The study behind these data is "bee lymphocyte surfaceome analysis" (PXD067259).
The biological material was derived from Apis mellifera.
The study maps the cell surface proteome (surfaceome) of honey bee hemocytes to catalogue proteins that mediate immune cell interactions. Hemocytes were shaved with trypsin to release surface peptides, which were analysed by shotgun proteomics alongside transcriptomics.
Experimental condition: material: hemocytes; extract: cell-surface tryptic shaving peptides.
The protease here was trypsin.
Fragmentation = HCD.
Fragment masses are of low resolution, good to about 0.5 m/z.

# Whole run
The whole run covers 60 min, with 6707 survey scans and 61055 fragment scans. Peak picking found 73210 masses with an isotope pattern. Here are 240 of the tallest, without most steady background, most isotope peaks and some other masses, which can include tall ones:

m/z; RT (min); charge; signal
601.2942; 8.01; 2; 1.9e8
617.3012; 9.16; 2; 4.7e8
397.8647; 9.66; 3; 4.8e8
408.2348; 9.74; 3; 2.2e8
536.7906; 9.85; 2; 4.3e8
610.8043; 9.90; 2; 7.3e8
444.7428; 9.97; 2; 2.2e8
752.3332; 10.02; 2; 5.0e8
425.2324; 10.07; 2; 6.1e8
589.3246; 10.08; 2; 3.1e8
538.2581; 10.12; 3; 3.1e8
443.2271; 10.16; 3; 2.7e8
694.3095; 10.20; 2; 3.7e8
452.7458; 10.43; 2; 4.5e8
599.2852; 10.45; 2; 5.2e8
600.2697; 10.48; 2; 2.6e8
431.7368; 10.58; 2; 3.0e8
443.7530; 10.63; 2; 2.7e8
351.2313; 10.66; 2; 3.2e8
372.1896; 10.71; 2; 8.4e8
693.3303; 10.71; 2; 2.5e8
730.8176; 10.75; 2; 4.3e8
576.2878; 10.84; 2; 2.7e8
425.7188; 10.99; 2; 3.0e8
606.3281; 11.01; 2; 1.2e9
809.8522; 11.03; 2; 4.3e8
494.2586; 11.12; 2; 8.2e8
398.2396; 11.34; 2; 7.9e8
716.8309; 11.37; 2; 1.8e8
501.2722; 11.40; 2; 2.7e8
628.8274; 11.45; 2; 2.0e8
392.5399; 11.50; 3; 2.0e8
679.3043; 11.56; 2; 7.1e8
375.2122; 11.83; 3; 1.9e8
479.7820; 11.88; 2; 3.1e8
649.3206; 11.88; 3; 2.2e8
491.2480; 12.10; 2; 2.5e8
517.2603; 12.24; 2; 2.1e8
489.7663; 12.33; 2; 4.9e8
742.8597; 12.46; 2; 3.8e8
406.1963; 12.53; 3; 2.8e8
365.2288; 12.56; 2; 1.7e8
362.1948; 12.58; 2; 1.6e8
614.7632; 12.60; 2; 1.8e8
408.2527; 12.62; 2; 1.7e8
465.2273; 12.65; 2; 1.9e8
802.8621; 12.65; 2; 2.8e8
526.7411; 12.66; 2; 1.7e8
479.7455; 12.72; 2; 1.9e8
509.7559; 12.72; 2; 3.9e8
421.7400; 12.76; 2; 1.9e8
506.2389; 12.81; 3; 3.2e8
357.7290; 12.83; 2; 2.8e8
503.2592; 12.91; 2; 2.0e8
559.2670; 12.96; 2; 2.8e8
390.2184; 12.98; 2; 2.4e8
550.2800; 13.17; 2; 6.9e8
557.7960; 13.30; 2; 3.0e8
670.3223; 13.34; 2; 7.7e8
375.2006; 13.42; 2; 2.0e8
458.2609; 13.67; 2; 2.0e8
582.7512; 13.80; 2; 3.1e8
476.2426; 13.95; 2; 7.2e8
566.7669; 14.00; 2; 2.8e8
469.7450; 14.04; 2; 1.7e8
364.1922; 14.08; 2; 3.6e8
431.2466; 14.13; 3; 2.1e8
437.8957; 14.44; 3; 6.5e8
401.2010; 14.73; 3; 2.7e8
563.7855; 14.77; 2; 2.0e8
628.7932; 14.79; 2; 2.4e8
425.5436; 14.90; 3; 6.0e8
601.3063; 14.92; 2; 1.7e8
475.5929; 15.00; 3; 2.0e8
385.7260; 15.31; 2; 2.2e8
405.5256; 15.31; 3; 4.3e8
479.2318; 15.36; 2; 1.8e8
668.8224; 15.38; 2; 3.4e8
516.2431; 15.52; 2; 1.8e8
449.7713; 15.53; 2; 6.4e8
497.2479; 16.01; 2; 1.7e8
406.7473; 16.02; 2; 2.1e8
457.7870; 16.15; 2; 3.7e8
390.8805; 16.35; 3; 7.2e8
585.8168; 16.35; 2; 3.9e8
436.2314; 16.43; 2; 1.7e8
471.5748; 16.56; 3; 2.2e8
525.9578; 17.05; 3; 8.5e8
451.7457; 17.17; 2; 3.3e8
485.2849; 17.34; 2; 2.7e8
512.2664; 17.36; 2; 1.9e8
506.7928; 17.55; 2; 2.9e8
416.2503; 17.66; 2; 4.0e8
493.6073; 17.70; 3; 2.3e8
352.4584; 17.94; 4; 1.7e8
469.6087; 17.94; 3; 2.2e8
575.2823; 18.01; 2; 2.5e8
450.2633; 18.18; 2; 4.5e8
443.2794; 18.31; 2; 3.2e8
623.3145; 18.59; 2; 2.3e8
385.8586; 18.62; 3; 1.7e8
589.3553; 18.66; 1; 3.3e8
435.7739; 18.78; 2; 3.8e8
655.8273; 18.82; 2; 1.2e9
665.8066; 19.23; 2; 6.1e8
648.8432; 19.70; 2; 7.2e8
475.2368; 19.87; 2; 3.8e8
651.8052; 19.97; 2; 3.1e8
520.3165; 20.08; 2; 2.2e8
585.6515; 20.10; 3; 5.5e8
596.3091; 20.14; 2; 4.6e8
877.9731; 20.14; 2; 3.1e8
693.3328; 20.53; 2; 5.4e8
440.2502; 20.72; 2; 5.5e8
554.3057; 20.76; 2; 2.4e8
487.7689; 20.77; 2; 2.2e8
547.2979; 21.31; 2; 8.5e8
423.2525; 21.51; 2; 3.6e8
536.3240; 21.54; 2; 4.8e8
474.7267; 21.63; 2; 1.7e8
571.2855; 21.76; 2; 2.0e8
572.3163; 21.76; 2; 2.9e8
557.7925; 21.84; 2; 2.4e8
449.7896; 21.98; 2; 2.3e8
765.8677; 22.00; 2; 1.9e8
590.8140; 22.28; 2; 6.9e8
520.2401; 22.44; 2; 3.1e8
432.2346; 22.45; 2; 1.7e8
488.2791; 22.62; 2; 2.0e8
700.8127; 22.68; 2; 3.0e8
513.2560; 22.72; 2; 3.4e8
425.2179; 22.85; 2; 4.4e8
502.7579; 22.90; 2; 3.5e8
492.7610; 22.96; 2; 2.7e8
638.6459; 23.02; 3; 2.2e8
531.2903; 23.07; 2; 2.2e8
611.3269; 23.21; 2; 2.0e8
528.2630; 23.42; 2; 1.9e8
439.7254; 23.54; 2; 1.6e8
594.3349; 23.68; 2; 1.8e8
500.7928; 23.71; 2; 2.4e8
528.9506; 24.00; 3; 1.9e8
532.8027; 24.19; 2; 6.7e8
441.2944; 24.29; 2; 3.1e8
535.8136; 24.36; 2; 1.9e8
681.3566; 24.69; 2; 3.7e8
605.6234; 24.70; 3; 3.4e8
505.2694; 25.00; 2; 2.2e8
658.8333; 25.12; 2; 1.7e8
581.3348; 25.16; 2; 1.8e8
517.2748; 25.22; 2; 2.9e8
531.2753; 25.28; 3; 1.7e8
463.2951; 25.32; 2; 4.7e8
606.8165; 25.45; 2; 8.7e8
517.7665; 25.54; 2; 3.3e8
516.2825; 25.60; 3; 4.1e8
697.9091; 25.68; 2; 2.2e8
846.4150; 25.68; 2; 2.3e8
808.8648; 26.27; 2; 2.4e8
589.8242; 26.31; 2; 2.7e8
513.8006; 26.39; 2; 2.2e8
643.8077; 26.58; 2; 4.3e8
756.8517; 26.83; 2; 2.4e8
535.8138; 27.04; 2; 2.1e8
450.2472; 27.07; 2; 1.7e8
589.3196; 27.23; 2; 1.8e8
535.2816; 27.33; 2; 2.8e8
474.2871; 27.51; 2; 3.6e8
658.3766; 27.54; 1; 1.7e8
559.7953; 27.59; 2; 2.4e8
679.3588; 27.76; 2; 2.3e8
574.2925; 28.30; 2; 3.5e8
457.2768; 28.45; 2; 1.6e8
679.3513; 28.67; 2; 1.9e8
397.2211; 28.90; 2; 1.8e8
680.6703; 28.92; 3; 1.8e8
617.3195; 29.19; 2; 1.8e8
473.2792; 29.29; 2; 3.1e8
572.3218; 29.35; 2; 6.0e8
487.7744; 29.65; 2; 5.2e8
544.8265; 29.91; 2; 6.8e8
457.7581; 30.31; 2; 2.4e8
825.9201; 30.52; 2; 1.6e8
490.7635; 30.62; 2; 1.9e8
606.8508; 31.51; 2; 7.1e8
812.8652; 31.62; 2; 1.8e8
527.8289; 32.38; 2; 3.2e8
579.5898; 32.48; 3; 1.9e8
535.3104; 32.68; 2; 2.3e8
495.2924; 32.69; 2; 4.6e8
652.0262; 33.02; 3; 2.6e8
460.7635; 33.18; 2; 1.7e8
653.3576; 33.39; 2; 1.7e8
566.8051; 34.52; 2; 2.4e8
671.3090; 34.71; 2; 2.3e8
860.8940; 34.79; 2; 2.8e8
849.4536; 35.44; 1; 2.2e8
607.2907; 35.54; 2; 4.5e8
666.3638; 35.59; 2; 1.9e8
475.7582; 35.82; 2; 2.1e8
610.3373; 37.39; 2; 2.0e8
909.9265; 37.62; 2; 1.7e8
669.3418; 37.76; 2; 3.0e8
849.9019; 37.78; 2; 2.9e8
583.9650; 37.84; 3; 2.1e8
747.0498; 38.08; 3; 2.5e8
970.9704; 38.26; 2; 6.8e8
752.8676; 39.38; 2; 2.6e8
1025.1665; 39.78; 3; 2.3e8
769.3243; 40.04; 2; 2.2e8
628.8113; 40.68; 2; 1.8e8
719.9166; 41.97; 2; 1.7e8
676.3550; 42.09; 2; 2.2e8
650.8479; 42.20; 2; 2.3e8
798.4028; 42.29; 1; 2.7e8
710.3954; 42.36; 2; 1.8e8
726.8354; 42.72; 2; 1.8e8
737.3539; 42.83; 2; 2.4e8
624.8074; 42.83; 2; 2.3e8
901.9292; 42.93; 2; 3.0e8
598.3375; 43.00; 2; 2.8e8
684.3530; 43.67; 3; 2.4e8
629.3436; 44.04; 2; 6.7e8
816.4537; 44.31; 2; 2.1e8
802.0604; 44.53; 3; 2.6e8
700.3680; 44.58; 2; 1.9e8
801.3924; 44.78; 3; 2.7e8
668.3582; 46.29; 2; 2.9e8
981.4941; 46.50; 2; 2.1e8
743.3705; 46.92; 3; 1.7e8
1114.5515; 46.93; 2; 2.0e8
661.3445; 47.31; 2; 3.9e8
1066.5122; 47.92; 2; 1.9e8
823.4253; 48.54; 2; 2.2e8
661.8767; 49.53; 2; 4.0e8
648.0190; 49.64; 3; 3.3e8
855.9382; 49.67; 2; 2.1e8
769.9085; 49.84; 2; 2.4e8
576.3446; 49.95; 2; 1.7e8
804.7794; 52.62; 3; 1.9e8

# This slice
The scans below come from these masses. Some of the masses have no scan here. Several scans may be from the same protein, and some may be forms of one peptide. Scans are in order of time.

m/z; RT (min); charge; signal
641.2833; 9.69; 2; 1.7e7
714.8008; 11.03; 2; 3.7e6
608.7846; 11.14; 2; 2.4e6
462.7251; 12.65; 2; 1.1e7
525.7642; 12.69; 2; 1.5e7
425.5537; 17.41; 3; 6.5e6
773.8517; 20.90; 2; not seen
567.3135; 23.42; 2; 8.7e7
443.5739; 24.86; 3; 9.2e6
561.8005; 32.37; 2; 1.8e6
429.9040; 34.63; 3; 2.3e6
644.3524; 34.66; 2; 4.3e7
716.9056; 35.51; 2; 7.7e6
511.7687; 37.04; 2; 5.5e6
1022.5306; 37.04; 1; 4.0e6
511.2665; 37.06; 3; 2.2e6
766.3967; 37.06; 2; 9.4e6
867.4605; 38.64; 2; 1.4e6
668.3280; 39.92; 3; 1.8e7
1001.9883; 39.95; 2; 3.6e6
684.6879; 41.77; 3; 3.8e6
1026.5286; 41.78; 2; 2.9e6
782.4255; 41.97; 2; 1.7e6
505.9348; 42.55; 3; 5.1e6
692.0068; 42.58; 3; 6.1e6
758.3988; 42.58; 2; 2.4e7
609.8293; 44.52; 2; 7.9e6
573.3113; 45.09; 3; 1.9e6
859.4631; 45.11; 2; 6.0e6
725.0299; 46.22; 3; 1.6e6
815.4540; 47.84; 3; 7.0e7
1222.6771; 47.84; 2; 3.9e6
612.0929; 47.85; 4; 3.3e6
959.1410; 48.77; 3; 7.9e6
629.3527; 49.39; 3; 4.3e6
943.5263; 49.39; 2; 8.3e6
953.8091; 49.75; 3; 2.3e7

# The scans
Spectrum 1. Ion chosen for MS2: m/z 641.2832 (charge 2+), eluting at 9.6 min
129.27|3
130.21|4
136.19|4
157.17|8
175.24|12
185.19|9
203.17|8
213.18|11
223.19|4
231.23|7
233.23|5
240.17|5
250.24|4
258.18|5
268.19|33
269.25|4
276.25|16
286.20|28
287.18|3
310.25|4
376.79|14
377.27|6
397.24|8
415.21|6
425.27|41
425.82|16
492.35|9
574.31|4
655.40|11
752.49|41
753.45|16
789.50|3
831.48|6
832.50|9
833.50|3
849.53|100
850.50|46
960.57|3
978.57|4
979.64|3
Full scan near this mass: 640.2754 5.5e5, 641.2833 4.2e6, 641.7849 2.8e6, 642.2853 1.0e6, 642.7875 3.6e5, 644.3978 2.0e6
What each peak is:
* 175.24 = y1
* 492.35 = y4
* 655.40 = y5
* 752.49 = y6
* 376.79 = y6²⁺
* 849.53 = y7
* 425.27 = y7²⁺
* 978.57 = y8
* 203.17 = b2
* 157.17 = y1-H2O
* 258.18 = y2-H2O
* 831.48 = y7-H2O
* 832.50 = y7-NH3
* 960.57 = y8-H2O
* 185.19 = b2-H2O
* 286.20 = b3-H2O
* 415.21 = b4-H2O
* 276.25 = y2 or a3
* 136.19 = imm(Y)
* 753.45 = y6+i
* 833.50 = y7-NH3+i
* 850.50 = y7+i
* 979.64 = y8+i
Best match: DSTEPPYSETR - 99%

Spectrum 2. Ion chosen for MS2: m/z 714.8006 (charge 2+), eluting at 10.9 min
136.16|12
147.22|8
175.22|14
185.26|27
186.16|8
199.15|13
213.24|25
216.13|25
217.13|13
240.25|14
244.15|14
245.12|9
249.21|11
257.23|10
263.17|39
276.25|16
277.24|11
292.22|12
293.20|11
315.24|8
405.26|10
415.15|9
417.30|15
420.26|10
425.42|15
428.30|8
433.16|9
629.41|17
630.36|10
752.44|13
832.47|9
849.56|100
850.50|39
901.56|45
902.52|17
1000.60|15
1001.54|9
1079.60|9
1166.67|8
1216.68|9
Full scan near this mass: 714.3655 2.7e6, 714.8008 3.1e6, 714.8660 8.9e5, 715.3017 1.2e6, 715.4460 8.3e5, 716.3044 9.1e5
Compared with scan 1, the neutral mass is about 147.03 Da heavier. Shared peaks include that scan's y1, y6, y7 and y7²⁺.
What each peak is:
* 175.22 = y1
* 276.25 = y2
* 405.26 = y3
* 752.44 = y6
* 849.56 = y7
* 425.42 = y7²⁺
* 1079.60 = y9
* 1166.67 = y10
* 263.17 = b2
* 832.47 = y7-NH3
* 433.16 = b4-H2O
* 136.16 = imm(Y)
* 850.50 = y7+i
Best match: M[Oxidation]DSTEPPYSETR - 99%

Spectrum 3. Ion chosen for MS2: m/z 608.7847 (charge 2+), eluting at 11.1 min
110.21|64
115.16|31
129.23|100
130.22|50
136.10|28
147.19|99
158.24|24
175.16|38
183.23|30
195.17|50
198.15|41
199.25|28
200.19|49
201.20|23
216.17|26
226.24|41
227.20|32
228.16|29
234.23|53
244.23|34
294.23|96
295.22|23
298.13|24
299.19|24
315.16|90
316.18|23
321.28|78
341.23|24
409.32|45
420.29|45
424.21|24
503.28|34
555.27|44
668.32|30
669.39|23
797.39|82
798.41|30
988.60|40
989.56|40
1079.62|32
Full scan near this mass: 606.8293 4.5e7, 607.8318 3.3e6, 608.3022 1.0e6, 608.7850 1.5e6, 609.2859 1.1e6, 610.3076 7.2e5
What each peak is:
* 147.19 = y1
* 234.23 = y2
* 321.28 = y3
* 420.29 = y4
* 1079.62 = y10
* 195.17 = b2
* 424.21 = b4
* 555.27 = b5
* 668.32 = b6
* 797.39 = b7
* 129.23 = y1-H2O
* 216.17 = y2-H2O
* 798.41 = b7+i
Best match: HGDNMLEVSSK - 99%

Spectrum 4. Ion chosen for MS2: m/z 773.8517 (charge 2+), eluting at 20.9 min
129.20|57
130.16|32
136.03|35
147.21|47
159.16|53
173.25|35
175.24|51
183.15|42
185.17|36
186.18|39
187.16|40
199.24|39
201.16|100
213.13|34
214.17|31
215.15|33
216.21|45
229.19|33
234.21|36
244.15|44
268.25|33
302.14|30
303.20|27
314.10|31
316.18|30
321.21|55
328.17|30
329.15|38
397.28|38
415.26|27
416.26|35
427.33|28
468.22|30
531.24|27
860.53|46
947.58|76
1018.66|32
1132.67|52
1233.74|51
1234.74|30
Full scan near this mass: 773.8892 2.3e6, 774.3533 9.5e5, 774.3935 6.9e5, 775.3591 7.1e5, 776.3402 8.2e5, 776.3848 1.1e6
Against scan 3, this peptide measures about 330.13 Da heavier. Shared peaks include that scan's y1, y2 and y3.
What each peak is:
* 147.21 = y1
* 234.21 = y2
* 321.21 = y3
* 397.28 = y7²⁺
* 468.22 = b4
* 129.20 = y1-H2O
* 531.24 = y5-H2O or y10-H2O²⁺
* 159.16 = imm(W)
Best match: SGWHGDNMLEVSSK - 90%

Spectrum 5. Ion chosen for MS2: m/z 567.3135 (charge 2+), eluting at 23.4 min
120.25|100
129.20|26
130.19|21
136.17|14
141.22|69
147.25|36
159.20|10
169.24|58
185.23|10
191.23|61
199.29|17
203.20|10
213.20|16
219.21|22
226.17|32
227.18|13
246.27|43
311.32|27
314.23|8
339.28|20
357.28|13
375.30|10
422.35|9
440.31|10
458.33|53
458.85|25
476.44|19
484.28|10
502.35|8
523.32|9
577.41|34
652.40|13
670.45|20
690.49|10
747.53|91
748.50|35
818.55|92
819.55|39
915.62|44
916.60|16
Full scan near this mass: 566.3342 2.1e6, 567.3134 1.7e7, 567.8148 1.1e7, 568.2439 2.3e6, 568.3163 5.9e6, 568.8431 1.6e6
What each peak is:
* 147.25 = y1
* 246.27 = y2
* 375.30 = y3
* 476.44 = y4
* 577.41 = y5
* 690.49 = y6
* 747.53 = y7
* 818.55 = y8
* 915.62 = y9
* 219.21 = b2
* 129.20 = y1-H2O
* 357.28 = y3-H2O
* 191.23 = a2
* 458.33 = y9²⁺ or y4-H2O
* 748.50 = y7+i
* 819.55 = y8+i
* 916.60 = y9+i
Best match: FAPAGLTTEVK - 99%

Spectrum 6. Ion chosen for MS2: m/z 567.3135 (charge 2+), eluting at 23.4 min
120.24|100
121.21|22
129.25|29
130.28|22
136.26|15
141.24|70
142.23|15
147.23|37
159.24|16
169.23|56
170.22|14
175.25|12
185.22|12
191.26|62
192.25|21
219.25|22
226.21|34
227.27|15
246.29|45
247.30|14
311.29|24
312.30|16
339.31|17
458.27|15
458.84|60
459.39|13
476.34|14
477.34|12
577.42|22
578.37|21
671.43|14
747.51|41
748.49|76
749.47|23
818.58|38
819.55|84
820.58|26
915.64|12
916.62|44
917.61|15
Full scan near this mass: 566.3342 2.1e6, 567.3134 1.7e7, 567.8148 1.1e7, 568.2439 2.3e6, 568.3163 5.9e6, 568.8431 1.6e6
The same precursor as scan 5 and at about the same time. Recurring here: that scan's b2, y1, y2, y4, y5, y7, y8 and y9.
What each peak is:
* 147.23 = y1
* 246.29 = y2
* 476.34 = y4
* 577.42 = y5
* 747.51 = y7
* 818.58 = y8
* 915.64 = y9
* 219.25 = b2
* 129.25 = y1-H2O
* 191.26 = a2
* 458.27 = y9²⁺ or y4-H2O
Best match: FAPAGLTTEVK - 99%

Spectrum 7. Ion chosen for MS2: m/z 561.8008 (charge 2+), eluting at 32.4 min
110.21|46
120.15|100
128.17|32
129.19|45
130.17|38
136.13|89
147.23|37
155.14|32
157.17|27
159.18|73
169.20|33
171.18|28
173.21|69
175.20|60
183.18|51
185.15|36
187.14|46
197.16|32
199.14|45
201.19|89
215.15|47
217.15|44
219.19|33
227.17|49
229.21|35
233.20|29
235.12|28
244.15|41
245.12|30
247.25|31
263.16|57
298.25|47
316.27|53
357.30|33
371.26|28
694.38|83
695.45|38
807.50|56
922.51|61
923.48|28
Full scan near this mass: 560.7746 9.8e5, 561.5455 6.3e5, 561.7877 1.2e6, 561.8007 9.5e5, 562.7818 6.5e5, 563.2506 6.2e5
What each peak is:
* 175.20 = y1
* 694.38 = y5
* 807.50 = y6
* 922.51 = y7
* 201.19 = b2
* 316.27 = b3
* 157.17 = y1-H2O
* 183.18 = b2-H2O
* 173.21 = a2
* 136.13 = imm(Y)
* 159.18 = imm(W)
* 695.45 = y5+i
* 923.48 = y7+i
Best match: VTDIGIWYR - 99%

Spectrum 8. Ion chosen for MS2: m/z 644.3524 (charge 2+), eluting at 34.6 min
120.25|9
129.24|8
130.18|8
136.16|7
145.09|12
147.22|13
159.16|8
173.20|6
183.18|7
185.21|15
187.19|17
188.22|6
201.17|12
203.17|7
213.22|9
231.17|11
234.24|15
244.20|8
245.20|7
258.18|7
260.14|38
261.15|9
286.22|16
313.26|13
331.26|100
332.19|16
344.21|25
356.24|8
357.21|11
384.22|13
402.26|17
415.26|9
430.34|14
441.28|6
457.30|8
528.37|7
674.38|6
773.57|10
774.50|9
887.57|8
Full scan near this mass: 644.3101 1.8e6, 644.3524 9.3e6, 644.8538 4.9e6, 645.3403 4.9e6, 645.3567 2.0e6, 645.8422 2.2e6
What each peak is:
* 147.22 = y1
* 234.24 = y2
* 430.34 = y4
* 674.38 = y6
* 773.57 = y7
* 145.09 = b2
* 260.14 = b3
* 402.26 = b5
* 129.24 = y1-H2O
* 384.22 = b5-H2O
* 313.26 = y3-H2O or b4-H2O
* 331.26 = y3 or b4
Best match: SGDAAIVMLVPSK - 99%

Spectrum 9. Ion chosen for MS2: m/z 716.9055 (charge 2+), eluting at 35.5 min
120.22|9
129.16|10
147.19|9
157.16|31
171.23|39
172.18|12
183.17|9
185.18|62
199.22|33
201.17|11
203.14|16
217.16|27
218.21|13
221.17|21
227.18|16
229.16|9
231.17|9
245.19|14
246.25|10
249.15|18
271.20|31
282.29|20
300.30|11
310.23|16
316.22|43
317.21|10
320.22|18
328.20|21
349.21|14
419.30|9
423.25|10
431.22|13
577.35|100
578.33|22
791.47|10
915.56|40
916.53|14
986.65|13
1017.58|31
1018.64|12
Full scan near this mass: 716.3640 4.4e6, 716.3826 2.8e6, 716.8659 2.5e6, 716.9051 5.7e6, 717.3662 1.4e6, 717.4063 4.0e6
Relative to scan 5, this peptide measures about 299.18 Da heavier. The peaks in common include scan 5's y1, y5 and y9.
What each peak is:
* 147.19 = y1
* 577.35 = y5
* 915.56 = y9
* 986.65 = y10
* 199.22 = b2
* 300.30 = b3
* 129.16 = y1-H2O
* 229.16 = y2-NH3
* 282.29 = b3-H2O
* 171.23 = a2
* 419.30 = a4
* 120.22 = imm(F)
* 578.33 = y5+i
* 916.53 = y9+i
Best match: VVTFAPAGLTTEVK - 99%

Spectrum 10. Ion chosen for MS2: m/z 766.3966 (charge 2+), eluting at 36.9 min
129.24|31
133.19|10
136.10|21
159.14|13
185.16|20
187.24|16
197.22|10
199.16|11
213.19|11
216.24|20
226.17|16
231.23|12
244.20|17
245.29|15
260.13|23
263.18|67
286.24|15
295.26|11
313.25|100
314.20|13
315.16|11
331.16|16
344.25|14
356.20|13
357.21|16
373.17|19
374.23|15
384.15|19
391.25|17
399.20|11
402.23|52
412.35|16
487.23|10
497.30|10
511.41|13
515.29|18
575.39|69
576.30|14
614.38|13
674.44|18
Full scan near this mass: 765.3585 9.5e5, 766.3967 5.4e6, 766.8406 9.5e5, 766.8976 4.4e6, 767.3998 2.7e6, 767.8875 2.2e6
Compared with scan 8, the neutral mass is about 244.09 Da heavier. Shared peaks include that scan's b3 and b5. Shifted by that mass: that scan's y1 to 391.25 (y3 here), y4 to 674.44 (y6 here).
What each peak is:
* 263.18 = y2
* 391.25 = y3
* 575.39 = y5
* 674.44 = y6
* 260.13 = b3
* 331.16 = b4
* 402.23 = b5
* 515.29 = b6
* 614.38 = b7
* 313.25 = b4-H2O
* 384.15 = b5-H2O
* 497.30 = b6-H2O
* 487.23 = a6
* 576.30 = y5+i
Best match: SGDAAIVMLVPSKPM[Oxidation] - 99%

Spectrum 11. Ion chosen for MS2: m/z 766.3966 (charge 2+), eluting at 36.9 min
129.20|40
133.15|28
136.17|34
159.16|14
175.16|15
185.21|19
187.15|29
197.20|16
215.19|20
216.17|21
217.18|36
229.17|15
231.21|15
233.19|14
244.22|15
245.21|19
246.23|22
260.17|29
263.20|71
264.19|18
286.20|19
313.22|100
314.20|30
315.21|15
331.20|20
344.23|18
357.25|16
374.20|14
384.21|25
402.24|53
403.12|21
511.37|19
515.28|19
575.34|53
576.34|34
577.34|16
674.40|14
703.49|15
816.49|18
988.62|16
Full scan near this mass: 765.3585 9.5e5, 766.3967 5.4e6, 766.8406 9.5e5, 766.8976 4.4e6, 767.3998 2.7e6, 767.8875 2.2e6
Same precursor as scan 10 and at about the same time. The peaks in common include scan 10's b3, b4, b5, b6, y2, y5 and y6.
What each peak is:
* 263.20 = y2
* 575.34 = y5
* 674.40 = y6
* 260.17 = b3
* 331.20 = b4
* 402.24 = b5
* 515.28 = b6
* 245.21 = y2-H2O
* 313.22 = b4-H2O
* 384.21 = b5-H2O
* 374.20 = a5 or y3-NH3
Best match: SGDAAIVMLVPSKPM[Oxidation] - 98%

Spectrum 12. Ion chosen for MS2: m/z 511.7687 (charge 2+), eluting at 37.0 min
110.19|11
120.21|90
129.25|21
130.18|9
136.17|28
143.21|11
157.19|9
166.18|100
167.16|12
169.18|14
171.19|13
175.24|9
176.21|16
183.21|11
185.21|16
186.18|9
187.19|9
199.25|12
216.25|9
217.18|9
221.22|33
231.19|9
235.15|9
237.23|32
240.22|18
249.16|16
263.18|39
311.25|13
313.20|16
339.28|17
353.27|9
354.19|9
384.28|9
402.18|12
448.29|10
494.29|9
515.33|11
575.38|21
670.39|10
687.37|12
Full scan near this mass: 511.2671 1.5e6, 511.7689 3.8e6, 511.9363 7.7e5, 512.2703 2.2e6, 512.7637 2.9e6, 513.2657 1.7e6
What each peak is:
* 166.18 = y1
* 237.23 = y2
* 575.38 = y6
* 171.19 = b2
* 448.29 = b4
* 687.37 = b7
* 670.39 = b7-NH3
* 143.21 = a2
* 120.21 = imm(F)
* 136.17 = imm(Y)
Best match: IGYNPAAVAF - 99%

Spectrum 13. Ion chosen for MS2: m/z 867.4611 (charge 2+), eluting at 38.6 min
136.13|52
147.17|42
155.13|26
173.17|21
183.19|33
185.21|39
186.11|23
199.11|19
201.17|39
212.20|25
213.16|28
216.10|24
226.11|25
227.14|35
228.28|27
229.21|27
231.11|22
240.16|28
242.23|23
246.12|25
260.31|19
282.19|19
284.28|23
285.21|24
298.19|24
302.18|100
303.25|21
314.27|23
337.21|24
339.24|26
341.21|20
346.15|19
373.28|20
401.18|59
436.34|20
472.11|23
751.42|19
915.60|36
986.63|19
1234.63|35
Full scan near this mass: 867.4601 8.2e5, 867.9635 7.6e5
Against scan 9, the neutral mass is about 301.11 Da heavier. Recurring here: scan 9's y1, y9 and y10.
What each peak is:
* 147.17 = y1
* 246.12 = y2
* 915.60 = y9
* 986.63 = y10
* 1234.63 = y12
* 155.13 = b2
* 302.18 = b3
* 401.18 = b4
* 284.28 = b3-H2O
* 373.28 = a4
Best match: PGM[Oxidation]VVTFAPAGLTTEVK - 99%

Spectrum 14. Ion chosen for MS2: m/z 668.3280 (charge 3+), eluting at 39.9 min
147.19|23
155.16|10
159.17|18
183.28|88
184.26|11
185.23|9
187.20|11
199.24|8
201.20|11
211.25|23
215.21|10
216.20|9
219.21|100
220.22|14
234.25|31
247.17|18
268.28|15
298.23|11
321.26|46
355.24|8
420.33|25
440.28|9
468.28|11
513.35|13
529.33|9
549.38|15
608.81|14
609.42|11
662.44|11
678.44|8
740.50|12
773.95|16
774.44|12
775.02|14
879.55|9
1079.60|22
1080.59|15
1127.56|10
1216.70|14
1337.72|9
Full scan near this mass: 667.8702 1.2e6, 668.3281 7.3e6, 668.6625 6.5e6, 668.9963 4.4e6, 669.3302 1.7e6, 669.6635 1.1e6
Compared with scan 4, the neutral mass is about 456.27 Da heavier. Shared peaks include that scan's y1, y2 and y3.
What each peak is:
* 147.19 = y1
* 234.25 = y2
* 321.26 = y3
* 420.33 = y4
* 549.38 = y5
* 662.44 = y6
* 1079.60 = y10
* 1216.70 = y11
* 608.81 = y11²⁺
* 468.28 = y12³⁺
* 773.95 = y14²⁺
* 247.17 = b2
* 219.21 = a2
* 159.17 = imm(W)
* 1080.59 = y10+i
Best match: FVPISGWHGDNMLEVSSK - 99%

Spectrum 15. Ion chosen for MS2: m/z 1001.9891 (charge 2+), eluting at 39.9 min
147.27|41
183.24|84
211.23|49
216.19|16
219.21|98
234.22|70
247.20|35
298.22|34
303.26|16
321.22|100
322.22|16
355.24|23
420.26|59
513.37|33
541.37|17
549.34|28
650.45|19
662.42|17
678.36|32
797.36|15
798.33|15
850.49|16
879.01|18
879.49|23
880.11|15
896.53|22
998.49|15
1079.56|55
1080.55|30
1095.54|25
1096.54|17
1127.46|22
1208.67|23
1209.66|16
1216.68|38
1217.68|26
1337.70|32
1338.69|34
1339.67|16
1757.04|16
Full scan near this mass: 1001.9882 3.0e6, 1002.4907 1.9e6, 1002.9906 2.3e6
The same neutral mass as scan 14, in a different charge state and at about the same time. Recurring here: that scan's y1, y2, y3, y4, y5, y6, y10 and y11.
What each peak is:
* 147.27 = y1
* 234.22 = y2
* 321.22 = y3
* 420.26 = y4
* 549.34 = y5
* 662.42 = y6
* 1079.56 = y10
* 1216.68 = y11
* 1757.04 = y16
* 879.01 = y16²⁺
* 247.20 = b2
* 216.19 = y2-H2O
* 303.26 = y3-H2O
* 219.21 = a2
* 896.53 = a8
* 1080.55 = y10+i
* 1217.68 = y11+i
Best match: FVPISGWHGDNMLEVSSK - 99%

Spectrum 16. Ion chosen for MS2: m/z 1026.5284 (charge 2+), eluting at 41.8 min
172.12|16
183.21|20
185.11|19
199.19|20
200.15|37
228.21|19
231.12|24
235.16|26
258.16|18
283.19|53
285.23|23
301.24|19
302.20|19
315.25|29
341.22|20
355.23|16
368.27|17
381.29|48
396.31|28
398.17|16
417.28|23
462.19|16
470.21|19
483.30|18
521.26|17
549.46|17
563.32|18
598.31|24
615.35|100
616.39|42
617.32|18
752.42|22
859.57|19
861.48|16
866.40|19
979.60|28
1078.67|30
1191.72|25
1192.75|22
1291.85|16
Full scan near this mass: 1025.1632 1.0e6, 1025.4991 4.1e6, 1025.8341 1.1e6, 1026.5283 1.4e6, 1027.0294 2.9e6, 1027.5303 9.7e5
What each peak is:
* 615.35 = y6
* 752.42 = y7
* 866.40 = y8
* 979.60 = y9
* 1078.67 = y10
* 1191.72 = y11
* 200.15 = b3
* 462.19 = b5
* 563.32 = b6
* 861.48 = b9
* 598.31 = y6-NH3
* 172.12 = a3
* 315.25 = b4 or y3-H2O
* 616.39 = y6+i
* 1192.75 = y11+i
Best match: GAADFTAQVIVLNHPGQISN - 99%

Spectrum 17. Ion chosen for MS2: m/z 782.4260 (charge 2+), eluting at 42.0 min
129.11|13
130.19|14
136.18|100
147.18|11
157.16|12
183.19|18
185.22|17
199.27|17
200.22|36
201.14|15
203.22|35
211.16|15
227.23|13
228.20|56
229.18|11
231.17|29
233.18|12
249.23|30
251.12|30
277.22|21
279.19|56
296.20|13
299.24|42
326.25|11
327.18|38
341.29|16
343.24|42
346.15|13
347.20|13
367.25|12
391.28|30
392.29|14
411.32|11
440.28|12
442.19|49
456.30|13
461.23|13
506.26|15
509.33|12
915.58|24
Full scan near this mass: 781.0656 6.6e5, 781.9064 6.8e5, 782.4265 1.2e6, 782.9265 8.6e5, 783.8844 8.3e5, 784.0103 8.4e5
What each peak is:
* 147.18 = y1
* 915.58 = y9
* 231.17 = b2
* 129.11 = y1-H2O
* 130.19 = y1-NH3
* 228.20 = y2-H2O
* 203.22 = a2
Best match: MVVTFAPAGLTTEVK - 45%

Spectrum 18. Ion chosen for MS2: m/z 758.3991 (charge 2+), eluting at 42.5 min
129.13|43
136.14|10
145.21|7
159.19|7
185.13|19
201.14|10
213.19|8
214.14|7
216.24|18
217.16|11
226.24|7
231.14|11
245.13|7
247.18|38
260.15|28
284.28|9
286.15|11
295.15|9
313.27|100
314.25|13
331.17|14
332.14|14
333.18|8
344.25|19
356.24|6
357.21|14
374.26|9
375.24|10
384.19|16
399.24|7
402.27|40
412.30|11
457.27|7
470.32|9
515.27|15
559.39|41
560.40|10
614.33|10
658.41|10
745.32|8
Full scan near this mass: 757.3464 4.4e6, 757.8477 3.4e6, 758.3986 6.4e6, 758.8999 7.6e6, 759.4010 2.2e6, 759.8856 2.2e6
Relative to scan 10, this peptide measures about 16.00 Da lighter. Shared peaks include scan 10's b3, b4, b5, b6 and b7. Moved by the same mass: that scan's y2 to 247.18, y3 to 375.24, y5 to 559.39, y6 to 658.41.
What each peak is:
* 247.18 = y2
* 375.24 = y3
* 559.39 = y5
* 658.41 = y6
* 145.21 = b2
* 260.15 = b3
* 331.17 = b4
* 402.27 = b5
* 515.27 = b6
* 614.33 = b7
* 745.32 = b8
* 357.21 = y3-H2O
* 313.27 = b4-H2O
* 384.19 = b5-H2O
* 374.26 = a5
* 560.40 = y5+i
Best match: SGDAAIVMLVPSKPM - 99%

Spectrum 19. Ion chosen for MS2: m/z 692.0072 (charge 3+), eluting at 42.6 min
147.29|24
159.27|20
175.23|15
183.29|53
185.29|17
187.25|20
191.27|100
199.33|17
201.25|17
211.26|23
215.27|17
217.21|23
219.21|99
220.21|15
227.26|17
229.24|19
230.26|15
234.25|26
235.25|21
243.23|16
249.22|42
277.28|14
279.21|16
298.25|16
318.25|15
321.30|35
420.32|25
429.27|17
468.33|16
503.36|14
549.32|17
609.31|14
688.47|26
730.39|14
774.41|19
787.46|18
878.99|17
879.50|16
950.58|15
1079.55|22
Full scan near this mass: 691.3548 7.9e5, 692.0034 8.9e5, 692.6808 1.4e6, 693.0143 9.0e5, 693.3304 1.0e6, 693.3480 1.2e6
Compared with scan 15, the neutral mass is about 71.04 Da heavier. Recurring here: that scan's y1, y2, y3, y4, y5, y10 and y16²⁺. Moved by the same mass: that scan's b2 to 318.25 (b3 here).
What each peak is:
* 147.29 = y1
* 234.25 = y2
* 321.30 = y3
* 420.32 = y4
* 549.32 = y5
* 1079.55 = y10
* 468.33 = y12³⁺
* 730.39 = y13²⁺
* 878.99 = y16²⁺
* 219.21 = b2
* 318.25 = b3
* 217.21 = y2-NH3
* 201.25 = b2-H2O
* 191.27 = a2
* 159.27 = imm(W)
Best match: AFVPISGWHGDNMLEVSSK - 99%

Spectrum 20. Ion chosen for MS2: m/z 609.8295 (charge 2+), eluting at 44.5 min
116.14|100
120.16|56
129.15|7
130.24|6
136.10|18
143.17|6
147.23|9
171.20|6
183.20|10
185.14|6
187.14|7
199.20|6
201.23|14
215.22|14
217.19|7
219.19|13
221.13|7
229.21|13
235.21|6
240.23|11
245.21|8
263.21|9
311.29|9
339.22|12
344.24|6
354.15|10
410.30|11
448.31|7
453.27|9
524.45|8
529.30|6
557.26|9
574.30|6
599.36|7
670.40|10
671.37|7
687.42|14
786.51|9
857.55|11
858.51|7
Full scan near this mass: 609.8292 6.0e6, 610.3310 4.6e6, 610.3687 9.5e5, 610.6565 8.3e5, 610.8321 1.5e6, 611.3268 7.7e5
Against scan 12, the neutral mass is about 196.12 Da heavier. The peaks in common include that scan's b2, b4 and b7.
What each peak is:
* 116.14 = y1
* 215.22 = y2
* 171.20 = b2
* 448.31 = b4
* 687.42 = b7
* 786.51 = b8
* 857.55 = b9
* 344.24 = y3-H2O
* 599.36 = b6-NH3
* 670.40 = b7-NH3
* 143.17 = a2
* 120.16 = imm(F)
* 136.10 = imm(Y)
* 858.51 = b9+i
Best match: IGYNPAAVAFVP - 99%

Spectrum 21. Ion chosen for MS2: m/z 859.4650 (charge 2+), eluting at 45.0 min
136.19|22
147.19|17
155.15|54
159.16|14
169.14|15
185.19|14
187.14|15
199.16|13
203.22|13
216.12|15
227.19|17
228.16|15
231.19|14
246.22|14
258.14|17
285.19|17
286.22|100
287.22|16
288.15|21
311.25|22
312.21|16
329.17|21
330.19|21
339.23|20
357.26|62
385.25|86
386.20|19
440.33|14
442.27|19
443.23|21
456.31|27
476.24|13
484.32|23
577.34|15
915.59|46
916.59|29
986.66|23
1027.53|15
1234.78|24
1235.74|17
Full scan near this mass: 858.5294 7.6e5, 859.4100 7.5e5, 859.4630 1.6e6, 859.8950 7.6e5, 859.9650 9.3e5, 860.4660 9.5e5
Relative to scan 13, this peptide measures about 15.99 Da lighter. Recurring here: that scan's b2, y1, y2, y9, y10 and y12. Shifted by that mass: that scan's b3 to 286.22, b4 to 385.25.
What each peak is:
* 147.19 = y1
* 246.22 = y2
* 476.24 = y4
* 577.34 = y5
* 915.59 = y9
* 986.66 = y10
* 1234.78 = y12
* 155.15 = b2
* 286.22 = b3
* 385.25 = b4
* 484.32 = b5
* 258.14 = a3
* 456.31 = a5
* 357.26 = a4 or y3-H2O
* 386.20 = b4+i
* 916.59 = y9+i
* 1235.74 = y12+i
Best match: PGMVVTFAPAGLTTEVK - 99%

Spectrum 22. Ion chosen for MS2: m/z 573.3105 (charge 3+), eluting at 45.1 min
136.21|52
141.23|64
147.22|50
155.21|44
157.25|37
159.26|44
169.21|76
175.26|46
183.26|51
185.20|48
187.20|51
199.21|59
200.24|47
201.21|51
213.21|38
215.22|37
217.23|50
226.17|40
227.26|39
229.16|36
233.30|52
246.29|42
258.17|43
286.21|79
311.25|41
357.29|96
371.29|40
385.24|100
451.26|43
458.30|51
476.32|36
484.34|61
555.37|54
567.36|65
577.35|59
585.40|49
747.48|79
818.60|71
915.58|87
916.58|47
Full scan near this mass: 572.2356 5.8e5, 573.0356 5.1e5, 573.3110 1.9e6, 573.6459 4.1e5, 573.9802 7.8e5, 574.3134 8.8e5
The same neutral mass as scan 21, at another charge and at about the same time. Recurring here: that scan's b3, b4, b5, y1, y2, y4, y5 and y9.
What each peak is:
* 147.22 = y1
* 246.29 = y2
* 476.32 = y4
* 577.35 = y5
* 747.48 = y7
* 818.60 = y8
* 915.58 = y9
* 458.30 = y9²⁺
* 155.21 = b2
* 286.21 = b3
* 385.24 = b4
* 484.34 = b5
* 585.40 = b6
* 258.17 = a3
* 916.58 = y9+i
Best match: PGMVVTFAPAGLTTEVK - 99%

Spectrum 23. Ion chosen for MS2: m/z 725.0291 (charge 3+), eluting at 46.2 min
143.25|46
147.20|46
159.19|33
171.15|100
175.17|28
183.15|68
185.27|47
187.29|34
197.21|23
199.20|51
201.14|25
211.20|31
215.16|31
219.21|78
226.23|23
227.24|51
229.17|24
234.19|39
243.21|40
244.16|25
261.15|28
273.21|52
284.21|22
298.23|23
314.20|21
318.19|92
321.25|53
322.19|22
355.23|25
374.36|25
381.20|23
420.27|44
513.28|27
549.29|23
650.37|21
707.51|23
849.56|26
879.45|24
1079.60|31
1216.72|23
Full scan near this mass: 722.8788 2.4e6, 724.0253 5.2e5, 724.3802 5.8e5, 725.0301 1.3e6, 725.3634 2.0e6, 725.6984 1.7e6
Against scan 19, this peptide measures about 99.07 Da heavier. The peaks in common include scan 19's y1, y2, y3, y4, y5 and y10. Moved by the same mass: scan 19's b2 to 318.19 (b3 here).
What each peak is:
* 147.20 = y1
* 234.19 = y2
* 321.25 = y3
* 420.27 = y4
* 549.29 = y5
* 1079.60 = y10
* 1216.72 = y11
* 171.15 = b2
* 318.19 = b3
* 314.20 = b6²⁺
* 143.25 = a2
* 159.19 = imm(W)
Best match: VAFVPISGWHGDNMLEVSSK - 90%

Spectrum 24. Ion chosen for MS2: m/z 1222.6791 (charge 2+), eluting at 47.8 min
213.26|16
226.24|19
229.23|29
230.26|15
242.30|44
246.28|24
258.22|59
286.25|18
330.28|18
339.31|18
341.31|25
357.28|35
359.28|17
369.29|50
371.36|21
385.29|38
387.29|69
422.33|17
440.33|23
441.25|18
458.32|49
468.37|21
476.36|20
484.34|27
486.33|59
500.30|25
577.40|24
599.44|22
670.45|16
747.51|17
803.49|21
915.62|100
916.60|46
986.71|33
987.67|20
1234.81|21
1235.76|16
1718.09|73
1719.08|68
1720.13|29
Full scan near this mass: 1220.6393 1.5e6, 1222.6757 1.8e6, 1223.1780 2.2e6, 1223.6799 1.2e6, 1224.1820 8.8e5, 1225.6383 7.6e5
Compared with scan 21, this peptide measures about 726.43 Da heavier. The peaks in common include that scan's y2, y4, y5, y9, y10 and y12.
What each peak is:
* 246.28 = y2
* 476.36 = y4
* 577.40 = y5
* 747.51 = y7
* 915.62 = y9
* 986.71 = y10
* 1234.81 = y12
* 1718.09 = y17
* 229.23 = b2
* 330.28 = b3
* 387.29 = b4
* 486.33 = b5
* 599.44 = b6
* 357.28 = y3-H2O
* 369.29 = b4-H2O
* 468.37 = b5-H2O
* 359.28 = a4
* 458.32 = a5 or y4-H2O
* 916.60 = y9+i
* 987.67 = y10+i
* 1235.76 = y12+i
* 1719.08 = y17+i
Best match: VETGVLKPGMVVTFAPAGLTTEVK - 99%

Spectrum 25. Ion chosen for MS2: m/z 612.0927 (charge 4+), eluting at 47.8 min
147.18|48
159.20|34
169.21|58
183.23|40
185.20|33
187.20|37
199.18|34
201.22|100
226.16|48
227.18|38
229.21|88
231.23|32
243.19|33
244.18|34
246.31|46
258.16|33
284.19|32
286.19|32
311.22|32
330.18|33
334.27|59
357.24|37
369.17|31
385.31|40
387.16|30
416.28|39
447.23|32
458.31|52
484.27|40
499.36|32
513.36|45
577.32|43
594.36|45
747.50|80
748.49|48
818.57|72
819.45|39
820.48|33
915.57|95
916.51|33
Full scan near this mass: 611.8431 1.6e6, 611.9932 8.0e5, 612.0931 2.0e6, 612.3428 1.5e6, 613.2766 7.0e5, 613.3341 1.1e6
What each peak is:
* 147.18 = y1
* 246.31 = y2
* 577.32 = y5
* 747.50 = y7
* 818.57 = y8
* 915.57 = y9
* 229.21 = b2
* 330.18 = b3
* 387.16 = b4
* 201.22 = a2
* 748.49 = y7+i
* 819.45 = y8+i
* 916.51 = y9+i
Best match: VETGVLKPGMVVTFAPAGLTTEVK as its M+1 isotope - 90%

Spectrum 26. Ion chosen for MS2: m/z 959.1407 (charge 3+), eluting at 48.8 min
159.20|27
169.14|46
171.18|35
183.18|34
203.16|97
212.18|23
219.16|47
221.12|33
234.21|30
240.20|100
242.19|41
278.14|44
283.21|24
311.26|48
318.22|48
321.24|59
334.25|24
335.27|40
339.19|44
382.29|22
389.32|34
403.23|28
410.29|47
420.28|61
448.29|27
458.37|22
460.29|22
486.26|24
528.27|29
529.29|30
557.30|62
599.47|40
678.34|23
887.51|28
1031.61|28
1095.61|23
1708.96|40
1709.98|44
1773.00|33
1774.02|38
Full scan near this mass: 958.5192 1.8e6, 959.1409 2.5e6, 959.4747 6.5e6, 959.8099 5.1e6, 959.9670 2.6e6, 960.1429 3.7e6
Against scan 23, the neutral mass is about 702.33 Da heavier. The peaks in common include scan 23's y2, y3 and y4.
What each peak is:
* 234.21 = y2
* 321.24 = y3
* 420.28 = y4
* 1095.61 = y10
* 1773.00 = y16
* 171.18 = b2
* 334.25 = b3
* 448.29 = b4
* 403.23 = y4-NH3
* 528.27 = b5-NH3
* 159.20 = imm(W)
* 1774.02 = y16+i
Best match: IGYNPAAVAFVPISGWHGDNM[Oxidation]LEVSSK - 90%

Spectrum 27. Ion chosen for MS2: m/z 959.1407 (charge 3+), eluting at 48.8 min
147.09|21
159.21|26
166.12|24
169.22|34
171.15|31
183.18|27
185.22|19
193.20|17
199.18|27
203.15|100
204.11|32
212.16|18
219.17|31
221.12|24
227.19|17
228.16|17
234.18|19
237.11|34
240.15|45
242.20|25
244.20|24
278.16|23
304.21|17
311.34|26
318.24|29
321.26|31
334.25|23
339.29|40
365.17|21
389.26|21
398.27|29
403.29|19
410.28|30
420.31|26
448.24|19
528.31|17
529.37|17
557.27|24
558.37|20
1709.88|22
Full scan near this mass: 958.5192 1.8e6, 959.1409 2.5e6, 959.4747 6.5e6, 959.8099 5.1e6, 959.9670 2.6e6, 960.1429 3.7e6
The same precursor as scan 26 and at about the same time. Shared peaks include scan 26's b2, b3, b4, y2, y3 and y4.
What each peak is:
* 147.09 = y1
* 234.18 = y2
* 321.26 = y3
* 420.31 = y4
* 171.15 = b2
* 334.25 = b3
* 448.24 = b4
* 304.21 = y3-NH3
* 403.29 = y4-NH3
* 528.31 = b5-NH3
* 159.21 = imm(W)
Best match: IGYNPAAVAFVPISGWHGDNM[Oxidation]LEVSSK - 90%

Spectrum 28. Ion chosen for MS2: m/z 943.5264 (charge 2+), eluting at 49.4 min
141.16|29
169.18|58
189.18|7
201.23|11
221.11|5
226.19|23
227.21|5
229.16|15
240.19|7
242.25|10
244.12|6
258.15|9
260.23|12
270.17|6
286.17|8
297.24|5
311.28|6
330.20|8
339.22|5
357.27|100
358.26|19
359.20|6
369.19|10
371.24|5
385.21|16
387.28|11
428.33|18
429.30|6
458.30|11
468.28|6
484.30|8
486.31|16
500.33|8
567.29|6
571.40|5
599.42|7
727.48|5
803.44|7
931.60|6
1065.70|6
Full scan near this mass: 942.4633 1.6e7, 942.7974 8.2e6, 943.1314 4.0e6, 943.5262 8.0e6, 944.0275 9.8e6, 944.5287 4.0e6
Compared with scan 24, the neutral mass is about 558.31 Da lighter. Recurring here: that scan's b2, b3, b4, b5 and b6. Moved by the same mass: scan 24's y7 to 189.18 (y2 here), y9 to 357.27 (y4 here), y10 to 428.33 (y5 here).
What each peak is:
* 189.18 = y2
* 260.23 = y3
* 357.27 = y4
* 428.33 = y5
* 229.16 = b2
* 330.20 = b3
* 387.28 = b4
* 486.31 = b5
* 599.42 = b6
* 727.48 = b7
* 242.25 = y3-H2O
* 339.22 = y4-H2O
* 369.19 = b4-H2O
* 468.28 = b5-H2O
* 201.23 = a2
* 458.30 = a5
* 571.40 = a6
* 358.26 = y4+i
* 429.30 = y5+i
Best match: VETGVLKPGMVVTFAPAGL - 99%

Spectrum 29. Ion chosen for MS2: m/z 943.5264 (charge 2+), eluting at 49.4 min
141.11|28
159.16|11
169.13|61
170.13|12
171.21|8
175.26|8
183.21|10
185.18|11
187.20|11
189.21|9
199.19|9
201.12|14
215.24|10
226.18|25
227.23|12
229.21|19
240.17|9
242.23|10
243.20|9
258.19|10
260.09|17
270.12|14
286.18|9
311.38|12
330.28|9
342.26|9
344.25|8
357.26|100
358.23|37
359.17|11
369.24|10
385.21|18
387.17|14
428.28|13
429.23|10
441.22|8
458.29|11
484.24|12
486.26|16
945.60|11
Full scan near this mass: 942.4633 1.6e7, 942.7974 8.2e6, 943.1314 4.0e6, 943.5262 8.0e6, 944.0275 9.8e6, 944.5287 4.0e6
Same precursor as scan 28 and at about the same time. The peaks in common include scan 28's b2, b3, b4, b5, y2, y3, y4 and y5.
What each peak is:
* 189.21 = y2
* 260.09 = y3
* 357.26 = y4
* 428.28 = y5
* 229.21 = b2
* 330.28 = b3
* 387.17 = b4
* 486.26 = b5
* 242.23 = y3-H2O
* 369.24 = b4-H2O
* 201.12 = a2
* 458.29 = a5
Best match: VETGVLKPGMVVTFAPAGL - 99%

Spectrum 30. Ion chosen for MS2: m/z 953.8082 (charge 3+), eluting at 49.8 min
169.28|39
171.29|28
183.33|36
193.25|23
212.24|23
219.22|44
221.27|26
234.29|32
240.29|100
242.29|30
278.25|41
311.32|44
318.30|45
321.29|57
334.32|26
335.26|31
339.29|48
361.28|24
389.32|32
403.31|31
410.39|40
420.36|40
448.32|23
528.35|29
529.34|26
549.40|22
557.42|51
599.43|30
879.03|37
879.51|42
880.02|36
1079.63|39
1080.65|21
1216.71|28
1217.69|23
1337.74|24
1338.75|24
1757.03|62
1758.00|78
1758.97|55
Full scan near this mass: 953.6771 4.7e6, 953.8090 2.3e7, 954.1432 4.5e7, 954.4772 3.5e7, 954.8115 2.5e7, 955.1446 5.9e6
Relative to scan 26, the neutral mass is about 16.00 Da lighter. Shared peaks include scan 26's b2, b3, b4, y2, y3 and y4. Shifted by that mass: scan 26's y10 to 1079.63, y16 to 1757.03.
What each peak is:
* 234.29 = y2
* 321.29 = y3
* 420.36 = y4
* 549.40 = y5
* 1079.63 = y10
* 1216.71 = y11
* 1757.03 = y16
* 879.03 = y16²⁺
* 171.29 = b2
* 334.32 = b3
* 448.32 = b4
* 403.31 = y4-NH3
* 528.35 = b5-NH3
* 599.43 = b6-NH3
* 1080.65 = y10+i
* 1217.69 = y11+i
* 1758.00 = y16+i
Best match: IGYNPAAVAFVPISGWHGDNMLEVSSK - 90%

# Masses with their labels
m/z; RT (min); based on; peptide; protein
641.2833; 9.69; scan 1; DSTEPPYSETR; Elongation factor 1-alpha (A0A7M7H3B9)
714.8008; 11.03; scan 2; M[Oxidation]DSTEPPYSETR; Elongation factor 1-alpha (A0A7M7H3B9)
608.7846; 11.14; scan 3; HGDNMLEVSSK; Elongation factor 1-alpha (A0A7M7H3B9)
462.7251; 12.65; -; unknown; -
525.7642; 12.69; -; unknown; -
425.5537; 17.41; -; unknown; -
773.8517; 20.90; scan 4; SGWHGDNMLEVSSK; Elongation factor 1-alpha (A0A7M7H3B9)
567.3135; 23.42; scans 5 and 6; FAPAGLTTEVK; Elongation factor 1-alpha (A0A7M7H3B9)
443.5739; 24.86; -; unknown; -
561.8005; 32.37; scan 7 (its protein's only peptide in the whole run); VTDIGIWYR; Anoctamin (A0A7M7MSB4) (rests on one peptide)
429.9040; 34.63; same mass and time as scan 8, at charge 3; SGDAAIVMLVPSK; Elongation factor 1-alpha (A0A7M7H3B9)
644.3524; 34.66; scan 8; SGDAAIVMLVPSK; Elongation factor 1-alpha (A0A7M7H3B9)
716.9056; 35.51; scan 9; VVTFAPAGLTTEVK; Elongation factor 1-alpha (A0A7M7H3B9)
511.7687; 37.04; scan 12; IGYNPAAVAF; Elongation factor 1-alpha (A0A7M7H3B9)
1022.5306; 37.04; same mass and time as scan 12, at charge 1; IGYNPAAVAF; Elongation factor 1-alpha (A0A7M7H3B9)
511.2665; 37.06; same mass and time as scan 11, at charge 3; SGDAAIVMLVPSKPM[Oxidation]; Elongation factor 1-alpha (A0A7M7H3B9)
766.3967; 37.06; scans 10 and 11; SGDAAIVMLVPSKPM[Oxidation]; Elongation factor 1-alpha (A0A7M7H3B9)
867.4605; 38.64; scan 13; PGM[Oxidation]VVTFAPAGLTTEVK; Elongation factor 1-alpha (A0A7M7H3B9)
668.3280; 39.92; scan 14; FVPISGWHGDNMLEVSSK; Elongation factor 1-alpha (A0A7M7H3B9)
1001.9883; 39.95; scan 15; FVPISGWHGDNMLEVSSK; Elongation factor 1-alpha (A0A7M7H3B9)
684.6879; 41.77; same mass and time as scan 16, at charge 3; GAADFTAQVIVLNHPGQISN; Elongation factor 1-alpha (A0A7M7H3B9)
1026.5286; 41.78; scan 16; GAADFTAQVIVLNHPGQISN; Elongation factor 1-alpha (A0A7M7H3B9)
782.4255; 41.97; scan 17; MVVTFAPAGLTTEVK (only a guess); Elongation factor 1-alpha (A0A7M7H3B9), if the peptide is right
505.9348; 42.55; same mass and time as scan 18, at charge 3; SGDAAIVMLVPSKPM; Elongation factor 1-alpha (A0A7M7H3B9)
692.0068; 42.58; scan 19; AFVPISGWHGDNMLEVSSK; Elongation factor 1-alpha (A0A7M7H3B9)
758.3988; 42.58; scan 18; SGDAAIVMLVPSKPM; Elongation factor 1-alpha (A0A7M7H3B9)
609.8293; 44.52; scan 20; IGYNPAAVAFVP; Elongation factor 1-alpha (A0A7M7H3B9)
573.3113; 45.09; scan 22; PGMVVTFAPAGLTTEVK; Elongation factor 1-alpha (A0A7M7H3B9)
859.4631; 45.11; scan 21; PGMVVTFAPAGLTTEVK; Elongation factor 1-alpha (A0A7M7H3B9)
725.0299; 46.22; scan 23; VAFVPISGWHGDNMLEVSSK; Elongation factor 1-alpha (A0A7M7H3B9)
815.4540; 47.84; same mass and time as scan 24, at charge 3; VETGVLKPGMVVTFAPAGLTTEVK; Elongation factor 1-alpha (A0A7M7H3B9)
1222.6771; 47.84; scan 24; VETGVLKPGMVVTFAPAGLTTEVK; Elongation factor 1-alpha (A0A7M7H3B9)
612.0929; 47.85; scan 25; VETGVLKPGMVVTFAPAGLTTEVK as its M+1 isotope; Elongation factor 1-alpha (A0A7M7H3B9)
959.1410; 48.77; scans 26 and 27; IGYNPAAVAFVPISGWHGDNM[Oxidation]LEVSSK; Elongation factor 1-alpha (A0A7M7H3B9)
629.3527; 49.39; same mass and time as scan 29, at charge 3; VETGVLKPGMVVTFAPAGL; Elongation factor 1-alpha (A0A7M7H3B9)
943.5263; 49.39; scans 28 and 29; VETGVLKPGMVVTFAPAGL; Elongation factor 1-alpha (A0A7M7H3B9)
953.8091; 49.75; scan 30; IGYNPAAVAFVPISGWHGDNMLEVSSK; Elongation factor 1-alpha (A0A7M7H3B9)

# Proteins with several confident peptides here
- Scans 1, 2, 3, 4, 5, 6, 8, 9, 10, 11, 12, 13, 14, 15, 16, 18, 19, 20, 21, 22, 23, 24, 25, 26, 27, 28, 29 and 30: 18 peptides of Elongation factor 1-alpha (544670, A0A7M7H3B9). These scans cover residues 155-166, 181-207, 267-290, 336-355 and 396-410 of its 461 residues. Scan 17 may belong here too.